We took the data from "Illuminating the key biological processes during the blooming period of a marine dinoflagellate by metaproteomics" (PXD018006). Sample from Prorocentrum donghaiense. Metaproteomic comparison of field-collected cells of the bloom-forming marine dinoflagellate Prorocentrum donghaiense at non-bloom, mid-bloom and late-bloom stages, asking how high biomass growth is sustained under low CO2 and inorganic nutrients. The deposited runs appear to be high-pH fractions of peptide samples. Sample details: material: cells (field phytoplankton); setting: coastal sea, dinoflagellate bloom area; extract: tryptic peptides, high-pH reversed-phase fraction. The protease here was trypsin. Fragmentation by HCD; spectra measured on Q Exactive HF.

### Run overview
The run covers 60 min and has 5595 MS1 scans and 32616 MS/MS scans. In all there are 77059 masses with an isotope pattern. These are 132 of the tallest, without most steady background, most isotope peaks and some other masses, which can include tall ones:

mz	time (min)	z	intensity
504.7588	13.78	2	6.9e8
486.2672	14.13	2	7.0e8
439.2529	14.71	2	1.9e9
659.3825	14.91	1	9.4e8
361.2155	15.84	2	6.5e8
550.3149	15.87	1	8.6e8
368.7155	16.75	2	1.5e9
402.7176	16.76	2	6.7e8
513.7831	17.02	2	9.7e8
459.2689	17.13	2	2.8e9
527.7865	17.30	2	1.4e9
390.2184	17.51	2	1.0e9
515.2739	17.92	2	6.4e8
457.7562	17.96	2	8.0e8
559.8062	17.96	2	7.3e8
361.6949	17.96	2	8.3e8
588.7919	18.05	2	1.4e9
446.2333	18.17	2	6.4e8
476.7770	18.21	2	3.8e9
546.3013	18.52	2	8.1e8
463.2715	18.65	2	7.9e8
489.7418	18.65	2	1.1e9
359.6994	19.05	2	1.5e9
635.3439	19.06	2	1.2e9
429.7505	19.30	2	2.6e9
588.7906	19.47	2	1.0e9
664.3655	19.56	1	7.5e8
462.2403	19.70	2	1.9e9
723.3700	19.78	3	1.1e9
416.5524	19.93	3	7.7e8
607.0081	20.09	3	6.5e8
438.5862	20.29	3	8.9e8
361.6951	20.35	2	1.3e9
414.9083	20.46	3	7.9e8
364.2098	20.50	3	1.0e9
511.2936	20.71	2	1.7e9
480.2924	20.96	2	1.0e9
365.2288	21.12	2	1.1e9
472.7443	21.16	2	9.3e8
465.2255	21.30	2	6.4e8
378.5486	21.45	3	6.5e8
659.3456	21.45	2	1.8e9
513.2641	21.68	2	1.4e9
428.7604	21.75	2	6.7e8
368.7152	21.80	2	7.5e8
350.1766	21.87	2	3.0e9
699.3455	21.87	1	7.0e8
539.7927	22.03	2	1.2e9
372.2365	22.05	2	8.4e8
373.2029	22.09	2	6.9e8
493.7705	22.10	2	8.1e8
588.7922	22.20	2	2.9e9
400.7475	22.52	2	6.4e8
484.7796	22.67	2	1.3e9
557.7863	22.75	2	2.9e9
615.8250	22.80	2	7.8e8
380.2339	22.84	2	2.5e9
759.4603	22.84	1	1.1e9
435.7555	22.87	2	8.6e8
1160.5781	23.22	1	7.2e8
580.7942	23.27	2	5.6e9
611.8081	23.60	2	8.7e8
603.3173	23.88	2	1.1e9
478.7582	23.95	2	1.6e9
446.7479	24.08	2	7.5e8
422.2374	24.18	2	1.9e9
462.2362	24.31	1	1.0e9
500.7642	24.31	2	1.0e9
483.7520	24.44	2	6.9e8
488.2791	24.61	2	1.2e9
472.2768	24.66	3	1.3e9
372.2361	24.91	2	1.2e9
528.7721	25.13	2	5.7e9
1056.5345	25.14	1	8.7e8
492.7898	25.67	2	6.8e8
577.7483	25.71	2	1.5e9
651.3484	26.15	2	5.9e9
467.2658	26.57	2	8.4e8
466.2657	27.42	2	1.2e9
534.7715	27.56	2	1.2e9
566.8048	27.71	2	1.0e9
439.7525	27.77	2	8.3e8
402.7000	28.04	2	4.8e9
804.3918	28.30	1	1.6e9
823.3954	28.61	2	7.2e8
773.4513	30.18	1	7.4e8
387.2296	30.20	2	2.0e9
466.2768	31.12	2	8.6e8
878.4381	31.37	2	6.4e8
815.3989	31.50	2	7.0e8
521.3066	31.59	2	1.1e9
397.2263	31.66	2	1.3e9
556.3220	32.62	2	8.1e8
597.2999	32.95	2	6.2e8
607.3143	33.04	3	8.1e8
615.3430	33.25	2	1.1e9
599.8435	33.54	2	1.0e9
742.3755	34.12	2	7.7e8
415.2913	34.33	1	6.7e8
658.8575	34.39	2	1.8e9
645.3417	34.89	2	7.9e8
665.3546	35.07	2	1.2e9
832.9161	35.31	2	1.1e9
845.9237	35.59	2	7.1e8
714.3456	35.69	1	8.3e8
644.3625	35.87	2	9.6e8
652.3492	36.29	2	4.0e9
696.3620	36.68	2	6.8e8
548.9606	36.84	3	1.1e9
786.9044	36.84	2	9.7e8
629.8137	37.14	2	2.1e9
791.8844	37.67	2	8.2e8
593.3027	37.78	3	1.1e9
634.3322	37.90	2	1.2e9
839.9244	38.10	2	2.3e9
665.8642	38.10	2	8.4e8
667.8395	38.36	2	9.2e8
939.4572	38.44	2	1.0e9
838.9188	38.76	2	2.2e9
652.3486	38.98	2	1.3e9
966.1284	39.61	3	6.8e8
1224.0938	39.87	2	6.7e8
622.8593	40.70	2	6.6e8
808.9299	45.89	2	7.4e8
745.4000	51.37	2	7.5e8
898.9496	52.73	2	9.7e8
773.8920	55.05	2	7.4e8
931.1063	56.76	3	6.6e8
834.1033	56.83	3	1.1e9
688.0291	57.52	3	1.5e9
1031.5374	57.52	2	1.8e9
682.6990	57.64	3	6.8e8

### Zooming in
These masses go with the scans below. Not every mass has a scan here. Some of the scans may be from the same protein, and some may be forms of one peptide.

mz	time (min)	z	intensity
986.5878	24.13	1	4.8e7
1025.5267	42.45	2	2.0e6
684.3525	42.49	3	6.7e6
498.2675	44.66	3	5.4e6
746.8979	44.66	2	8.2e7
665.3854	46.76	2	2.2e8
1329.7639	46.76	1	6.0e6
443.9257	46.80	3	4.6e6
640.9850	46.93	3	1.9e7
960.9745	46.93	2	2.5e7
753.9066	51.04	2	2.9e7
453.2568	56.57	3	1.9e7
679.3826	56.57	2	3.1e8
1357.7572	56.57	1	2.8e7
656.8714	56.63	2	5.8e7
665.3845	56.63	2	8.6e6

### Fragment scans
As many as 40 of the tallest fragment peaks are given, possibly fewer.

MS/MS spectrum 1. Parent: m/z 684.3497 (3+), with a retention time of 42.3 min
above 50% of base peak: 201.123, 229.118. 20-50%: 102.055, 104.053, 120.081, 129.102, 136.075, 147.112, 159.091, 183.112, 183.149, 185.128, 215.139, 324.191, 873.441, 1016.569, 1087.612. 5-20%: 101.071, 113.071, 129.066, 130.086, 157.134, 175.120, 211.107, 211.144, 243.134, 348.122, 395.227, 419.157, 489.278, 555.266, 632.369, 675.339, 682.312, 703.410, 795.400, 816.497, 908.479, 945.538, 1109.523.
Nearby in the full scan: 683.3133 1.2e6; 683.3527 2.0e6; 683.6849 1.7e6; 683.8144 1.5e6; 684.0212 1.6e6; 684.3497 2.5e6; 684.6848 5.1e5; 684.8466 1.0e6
Matched peaks: 101.071: imm Q, 102.055: a1, 104.053: imm M, 129.102: y1-H2O, 130.086: y1-NH3, 147.112: y1, 157.134: IA-CO internal, 185.128: IA internal, 201.123: a2, 211.107: b2-H2O, 215.139: EL-CO internal, 229.118: b2, 243.134: EL internal, 324.191: b3-H2O, 348.122: MDT internal, 395.227: b4-H2O, 419.157: AMDT internal, 632.369: y5, 703.410: y6, 816.497: y7, 945.538: y8, 1016.569: y9, 1087.612: y10
Suggested sequence: EVIAAMDTMAAELATQQKK picked at isotope +2 (prob. 90%)

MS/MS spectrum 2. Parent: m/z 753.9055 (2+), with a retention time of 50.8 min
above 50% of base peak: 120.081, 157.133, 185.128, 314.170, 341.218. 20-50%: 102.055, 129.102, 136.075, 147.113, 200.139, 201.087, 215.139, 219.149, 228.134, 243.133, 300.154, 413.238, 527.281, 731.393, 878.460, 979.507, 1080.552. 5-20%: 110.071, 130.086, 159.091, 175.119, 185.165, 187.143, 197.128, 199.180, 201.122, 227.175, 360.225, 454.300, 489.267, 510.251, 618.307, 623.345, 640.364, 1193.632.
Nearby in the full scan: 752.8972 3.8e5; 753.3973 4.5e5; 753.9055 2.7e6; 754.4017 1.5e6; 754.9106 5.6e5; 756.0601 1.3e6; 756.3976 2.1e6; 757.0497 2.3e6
Matched peaks: 102.055: imm E, 120.081: imm F, 129.102: y1-H2O, 130.086: y1-NH3, 147.113: y1, 157.133: a2, 185.128: b2, 187.143: LT-CO internal, 197.128: LT-H2O internal, 200.139: y2-H2O, 201.087: AE internal, 201.122: y2-NH3, 215.139: LT internal, 243.133: EL internal, 314.170: b3, 489.267: y5, 618.307: y6, 731.393: y7, 878.460: y8, 979.507: y9, 1080.552: y10, 1193.632: y11
Suggested sequence: IAELTTFLEE[+14.0157]GAAK (prob. 35%)

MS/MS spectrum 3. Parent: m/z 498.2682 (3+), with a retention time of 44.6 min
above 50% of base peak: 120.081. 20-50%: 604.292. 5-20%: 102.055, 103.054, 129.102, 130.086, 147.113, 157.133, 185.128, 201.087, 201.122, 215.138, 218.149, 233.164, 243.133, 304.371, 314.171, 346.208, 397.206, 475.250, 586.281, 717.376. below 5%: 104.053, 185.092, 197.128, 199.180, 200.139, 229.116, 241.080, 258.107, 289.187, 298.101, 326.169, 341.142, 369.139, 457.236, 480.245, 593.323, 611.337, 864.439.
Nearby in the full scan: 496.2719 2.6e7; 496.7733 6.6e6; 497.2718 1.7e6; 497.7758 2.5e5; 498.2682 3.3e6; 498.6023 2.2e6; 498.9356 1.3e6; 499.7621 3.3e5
Matched peaks: 102.055: imm E, 120.081: imm F, 129.102: y1-H2O, 130.086: y1-NH3, 147.113: y1, 157.133: a2, 185.128: b2, 197.128: LT-H2O internal, 200.139: y2-H2O, 201.087: AE internal, 201.122: y2-NH3, 215.138: LT internal, 218.149: y2, 243.133: EL internal, 258.107: EGA internal, 289.187: y3, 314.171: b3, 346.208: y4, 457.236: y5-H2O, 475.250: y5, 586.281: y6-H2O, 604.292: y6, 611.337: b6-H2O, 717.376: y7, 864.439: y8
Suggested sequence: IAELTTFLEEGAAK (prob. 99%)

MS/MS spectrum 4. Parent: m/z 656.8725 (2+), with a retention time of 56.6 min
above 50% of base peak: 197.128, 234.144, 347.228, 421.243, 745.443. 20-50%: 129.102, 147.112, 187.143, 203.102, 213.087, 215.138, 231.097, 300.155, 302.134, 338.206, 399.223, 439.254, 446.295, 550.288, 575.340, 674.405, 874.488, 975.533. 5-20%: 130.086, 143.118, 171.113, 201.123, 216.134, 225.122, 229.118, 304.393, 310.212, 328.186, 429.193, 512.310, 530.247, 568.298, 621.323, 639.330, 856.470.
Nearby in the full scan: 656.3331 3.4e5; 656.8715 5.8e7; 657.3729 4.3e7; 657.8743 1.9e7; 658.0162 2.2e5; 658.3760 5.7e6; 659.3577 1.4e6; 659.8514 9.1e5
Matched peaks: 129.102: y1-H2O, 130.086: y1-NH3, 143.118: AV-CO internal, 147.112: y1, 171.113: AV internal, 187.143: LT-CO internal, 197.128: a2, 201.123: LS internal, 203.102: TE-CO internal, 213.087: TE-H2O internal, 215.138: LT internal, 216.134: y2-H2O, 225.122: b2, 229.118: VE internal, 231.097: TE internal, 234.144: y2, 300.155: EAV internal, 302.134: TEA internal, 310.212: a3, 328.186: VEV internal, 338.206: b3, 347.228: y3, 399.223: AVEV internal, 421.243: b4-H2O, 439.254: b4, 446.295: y4, 550.288: b5-H2O, 568.298: b5, 575.340: y5, 621.323: b6-H2O, 639.330: b6, 674.405: y6, 745.443: y7, 856.470: y8-H2O, 874.488: y8, 975.533: y9
Suggested sequence: [-17.0265]-QLLTEAVEVLSK (prob. 99%)

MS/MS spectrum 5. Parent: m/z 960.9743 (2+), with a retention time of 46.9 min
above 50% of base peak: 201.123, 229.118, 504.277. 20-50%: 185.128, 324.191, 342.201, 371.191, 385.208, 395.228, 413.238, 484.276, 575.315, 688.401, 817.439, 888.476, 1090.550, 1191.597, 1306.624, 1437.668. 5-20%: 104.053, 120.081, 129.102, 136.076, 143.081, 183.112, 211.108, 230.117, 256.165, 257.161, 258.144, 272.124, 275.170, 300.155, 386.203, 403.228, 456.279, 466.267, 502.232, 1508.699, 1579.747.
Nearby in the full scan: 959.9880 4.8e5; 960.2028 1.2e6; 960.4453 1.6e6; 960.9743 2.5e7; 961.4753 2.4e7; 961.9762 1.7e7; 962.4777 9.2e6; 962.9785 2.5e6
Matched peaks: 104.053: imm M, 129.102: y1-H2O, 143.081: AA internal, 185.128: IA internal, 201.123: a2, 211.108: b2-H2O, 229.118: b2, 256.165: IAA internal, 257.161: y2-H2O, 258.144: y2-NH3, 272.124: AAE internal, 275.170: y2, 324.191: b3-H2O, 342.201: b3, 385.208: AAEL internal, 386.203: y3-NH3, 395.228: b4-H2O, 403.228: y3, 413.238: b4, 456.279: a5, 466.267: b5-H2O, 484.276: b5, 504.277: y4, 575.315: y5, 688.401: y6, 817.439: y7, 888.476: y8, 1090.550: y10, 1191.597: y11, 1306.624: y12, 1437.668: y13, 1508.699: y14, 1579.747: y15
Suggested sequence: EVIAAMDTMAAELATQQK (prob. 99%)

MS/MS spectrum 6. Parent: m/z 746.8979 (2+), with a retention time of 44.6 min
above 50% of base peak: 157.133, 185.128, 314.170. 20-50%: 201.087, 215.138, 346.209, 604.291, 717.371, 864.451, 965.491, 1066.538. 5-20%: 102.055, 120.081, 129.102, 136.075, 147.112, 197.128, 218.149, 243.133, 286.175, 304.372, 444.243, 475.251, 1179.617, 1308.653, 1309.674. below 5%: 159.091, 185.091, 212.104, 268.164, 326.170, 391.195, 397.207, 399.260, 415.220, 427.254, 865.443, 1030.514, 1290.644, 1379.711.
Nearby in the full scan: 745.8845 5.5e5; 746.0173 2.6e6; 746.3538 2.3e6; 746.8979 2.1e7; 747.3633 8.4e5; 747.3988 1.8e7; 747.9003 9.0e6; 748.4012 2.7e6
The same neutral mass as scan 3, at another charge and at about the same time. Recurring here: scan 3's b3, y1, y2, y4, y5, y6, y7 and y8.
Matched peaks: 102.055: imm E, 120.081: imm F, 129.102: y1-H2O, 147.112: y1, 157.133: a2, 185.128: b2, 197.128: LT-H2O internal, 201.087: AE internal, 215.138: LT internal, 218.149: y2, 243.133: EL internal, 286.175: a3, 314.170: b3, 346.209: y4, 399.260: a4, 415.220: AELT internal, 427.254: b4, 475.251: y5, 604.291: y6, 717.371: y7, 864.451: y8, 965.491: y9, 1066.538: y10, 1179.617: y11, 1290.644: y12-H2O, 1308.653: y12, 1379.711: y13
Suggested sequence: IAELTTFLEEGAAK (prob. 99%)

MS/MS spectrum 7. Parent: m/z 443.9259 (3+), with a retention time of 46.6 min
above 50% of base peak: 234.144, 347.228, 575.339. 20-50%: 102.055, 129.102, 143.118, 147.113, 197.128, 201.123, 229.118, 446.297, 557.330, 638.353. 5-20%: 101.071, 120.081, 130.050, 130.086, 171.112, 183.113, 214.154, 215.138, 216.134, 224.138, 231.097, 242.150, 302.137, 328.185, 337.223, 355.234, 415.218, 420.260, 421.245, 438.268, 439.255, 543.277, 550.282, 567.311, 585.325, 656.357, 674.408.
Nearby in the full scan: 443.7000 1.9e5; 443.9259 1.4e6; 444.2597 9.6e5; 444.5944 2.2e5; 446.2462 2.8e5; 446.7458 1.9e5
Compared with scan 4, the neutral mass is about 17.03 Da heavier. Recurring here: that scan's y1, y2, y3, y4, y5 and y6. Moved by the same mass: scan 4's b2 to 242.150, b3 to 355.234, b5 to 585.325, b6 to 656.357.
Matched peaks: 101.071: a1, 102.055: imm E, 129.102: y1-H2O, 130.086: y1-NH3, 143.118: AV-CO internal, 147.113: y1, 171.112: AV internal, 183.113: LS-H2O internal, 201.123: LS internal, 214.154: a2, 215.138: y4-NH3++, 216.134: y2-H2O, 224.138: b2-H2O, 229.118: VE internal, 231.097: TE internal, 234.144: y2, 242.150: b2, 302.137: TEA internal, 328.185: VEV internal, 337.223: b3-H2O, 347.228: y3, 355.234: b3, 415.218: LTEA internal, 438.268: b4-H2O, 439.255: b4-NH3, 446.297: y4, 557.330: y5-H2O, 567.311: b5-H2O, 575.339: y5, 585.325: b5, 638.353: b6-H2O, 656.357: b6, 674.408: y6
Suggested sequence: QLLTEAVEVLSK (prob. 99%)

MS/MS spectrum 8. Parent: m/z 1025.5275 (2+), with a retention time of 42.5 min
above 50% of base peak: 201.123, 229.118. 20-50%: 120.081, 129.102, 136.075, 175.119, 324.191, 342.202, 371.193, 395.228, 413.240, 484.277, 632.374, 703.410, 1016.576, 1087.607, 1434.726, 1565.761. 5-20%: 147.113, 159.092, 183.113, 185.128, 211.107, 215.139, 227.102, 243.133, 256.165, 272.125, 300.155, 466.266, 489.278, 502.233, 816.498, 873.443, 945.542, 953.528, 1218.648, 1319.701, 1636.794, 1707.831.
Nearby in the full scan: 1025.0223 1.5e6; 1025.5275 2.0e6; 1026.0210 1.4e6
Matched peaks: 129.102: y1-H2O, 147.113: y1, 185.128: IA internal, 201.123: a2, 211.107: b2-H2O, 215.139: EL-CO internal, 229.118: b2, 243.133: EL internal, 256.165: IAA internal, 272.125: AAE internal, 324.191: b3-H2O, 342.202: b3, 395.228: b4-H2O, 413.240: b4, 466.266: b5-H2O, 484.277: b5, 632.374: y5, 703.410: y6, 816.498: y7, 945.542: y8, 1016.576: y9, 1087.607: y10, 1218.648: y11, 1319.701: y12, 1434.726: y13, 1565.761: y14, 1636.794: y15, 1707.831: y16
Suggested sequence: EVIAAMDTMAAELATQQKK picked at isotope +1 (prob. 99%)

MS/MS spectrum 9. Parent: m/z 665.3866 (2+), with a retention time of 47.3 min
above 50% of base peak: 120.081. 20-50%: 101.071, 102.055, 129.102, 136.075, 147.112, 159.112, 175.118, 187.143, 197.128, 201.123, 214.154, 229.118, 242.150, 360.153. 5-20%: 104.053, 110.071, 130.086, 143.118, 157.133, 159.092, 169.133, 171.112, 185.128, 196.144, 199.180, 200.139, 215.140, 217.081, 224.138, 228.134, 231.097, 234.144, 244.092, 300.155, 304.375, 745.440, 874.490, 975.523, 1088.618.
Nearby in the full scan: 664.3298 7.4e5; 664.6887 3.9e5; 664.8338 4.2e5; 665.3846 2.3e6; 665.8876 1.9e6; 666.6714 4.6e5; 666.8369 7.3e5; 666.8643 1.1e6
The same neutral mass as scan 7, in a different charge state. Shared peaks include scan 7's b2, y1 and y2.
Matched peaks: 101.071: a1, 102.055: imm E, 129.102: y1-H2O, 130.086: y1-NH3, 147.112: y1, 214.154: a2, 224.138: b2-H2O, 234.144: y2, 242.150: b2, 300.155: EAV internal, 745.440: y7, 874.490: y8, 975.523: y9, 1088.618: y10
Suggested sequence: QLLTEAVEVLSK (prob. 99%)

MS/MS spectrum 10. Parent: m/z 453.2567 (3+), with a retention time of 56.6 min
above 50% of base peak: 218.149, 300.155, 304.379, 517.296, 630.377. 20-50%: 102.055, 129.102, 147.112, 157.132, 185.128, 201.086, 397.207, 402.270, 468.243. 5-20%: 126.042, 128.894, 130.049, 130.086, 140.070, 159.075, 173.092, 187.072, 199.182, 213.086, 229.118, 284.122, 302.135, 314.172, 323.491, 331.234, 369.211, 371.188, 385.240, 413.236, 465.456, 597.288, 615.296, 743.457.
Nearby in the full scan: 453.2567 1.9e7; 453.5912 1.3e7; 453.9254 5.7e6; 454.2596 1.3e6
Matched peaks: 102.055: a1, 129.102: y1-H2O, 130.086: y1-NH3, 147.112: y1, 157.132: AL-CO internal, 159.075: DA-CO internal, 173.092: TA internal, 185.128: AL internal, 187.072: DA internal, 201.086: AE internal, 213.086: b2-H2O, 218.149: y2, 229.118: LD internal, 284.122: b3-H2O, 300.155: LDA internal, 302.135: b3, 314.172: LAE internal, 331.234: y3, 385.240: y4-NH3, 397.207: b4-H2O, 402.270: y4, 413.236: LLDA internal, 468.243: b5-H2O, 517.296: y5, 597.288: b6-H2O, 615.296: b6, 630.377: y6, 743.457: y7
Suggested sequence: ETALAELLDAIAK (prob. 99%)

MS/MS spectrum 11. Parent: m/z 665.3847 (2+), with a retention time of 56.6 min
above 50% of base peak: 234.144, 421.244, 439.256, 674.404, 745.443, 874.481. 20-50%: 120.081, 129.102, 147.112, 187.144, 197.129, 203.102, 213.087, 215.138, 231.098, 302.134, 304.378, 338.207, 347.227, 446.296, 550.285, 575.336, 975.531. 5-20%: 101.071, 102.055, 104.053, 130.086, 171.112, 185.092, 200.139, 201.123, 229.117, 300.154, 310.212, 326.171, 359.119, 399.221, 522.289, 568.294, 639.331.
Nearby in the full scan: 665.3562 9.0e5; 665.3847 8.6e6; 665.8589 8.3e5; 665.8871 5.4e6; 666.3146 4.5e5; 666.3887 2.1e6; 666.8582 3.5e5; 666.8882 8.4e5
The same neutral mass as scan 7, at another charge, but 10 min later. The peaks in common include scan 7's y1, y2, y3, y4, y5 and y6.
Matched peaks: 101.071: a1, 102.055: imm E, 129.102: y1-H2O, 130.086: y1-NH3, 147.112: y1, 171.112: AV internal, 187.144: LT-CO internal, 197.129: LT-H2O internal, 201.123: LS internal, 203.102: TE-CO internal, 213.087: TE-H2O internal, 215.138: LT internal, 229.117: VE internal, 231.098: TE internal, 234.144: y2, 300.154: EAV internal, 302.134: TEA internal, 338.207: b3-NH3, 347.227: y3, 399.221: AVEV internal, 439.256: b4-NH3, 446.296: y4, 568.294: b5-NH3, 575.336: y5, 639.331: b6-NH3, 674.404: y6, 745.443: y7, 874.481: y8, 975.531: y9
Suggested sequence: QLLTEAVEVLSK (prob. 99%)

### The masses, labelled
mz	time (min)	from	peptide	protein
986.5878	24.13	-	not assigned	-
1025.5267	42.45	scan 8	EVIAAMDTMAAELATQQKK picked at isotope +1	NADP-dependent oxidoreductase domain-containing protein (A0ABN9P765)
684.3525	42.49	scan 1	EVIAAMDTMAAELATQQKK picked at isotope +2	NADP-dependent oxidoreductase domain-containing protein (A0ABN9P765)
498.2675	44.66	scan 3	IAELTTFLEEGAAK	NADP-dependent oxidoreductase domain-containing protein (A0ABN9P765)
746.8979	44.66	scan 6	IAELTTFLEEGAAK	NADP-dependent oxidoreductase domain-containing protein (A0ABN9P765)
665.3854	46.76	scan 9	QLLTEAVEVLSK	NADP-dependent oxidoreductase domain-containing protein (A0ABN9P765)
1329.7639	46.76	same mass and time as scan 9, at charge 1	QLLTEAVEVLSK	NADP-dependent oxidoreductase domain-containing protein (A0ABN9P765)
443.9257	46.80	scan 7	QLLTEAVEVLSK	NADP-dependent oxidoreductase domain-containing protein (A0ABN9P765)
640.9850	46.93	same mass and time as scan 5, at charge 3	EVIAAMDTMAAELATQQK	NADP-dependent oxidoreductase domain-containing protein (A0ABN9P765)
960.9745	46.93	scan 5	EVIAAMDTMAAELATQQK	NADP-dependent oxidoreductase domain-containing protein (A0ABN9P765)
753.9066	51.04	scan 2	IAELTTFLEE[+14.0157]GAAK (only a guess)	NADP-dependent oxidoreductase domain-containing protein (A0ABN9P765), if the peptide is right
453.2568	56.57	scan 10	ETALAELLDAIAK	a variant or close relative of NADP-dependent oxidoreductase domain-containing protein (A0ABN9P765)
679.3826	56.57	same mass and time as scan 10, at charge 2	ETALAELLDAIAK	a variant or close relative of NADP-dependent oxidoreductase domain-containing protein (A0ABN9P765)
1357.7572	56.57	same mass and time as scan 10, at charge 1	ETALAELLDAIAK	a variant or close relative of NADP-dependent oxidoreductase domain-containing protein (A0ABN9P765)
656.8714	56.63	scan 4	[-17.0265]-QLLTEAVEVLSK	NADP-dependent oxidoreductase domain-containing protein (A0ABN9P765)
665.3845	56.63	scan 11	QLLTEAVEVLSK	NADP-dependent oxidoreductase domain-containing protein (A0ABN9P765)

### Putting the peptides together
- Scans 1, 3, 4, 5, 6, 7, 8, 9, 10 and 11: 5 peptides of NADP-dependent oxidoreductase domain-containing protein (PCOR1329_LOCUS298, A0ABN9P765, Prorocentrum cordatum) or of its close relatives. Scan 2 may belong here too.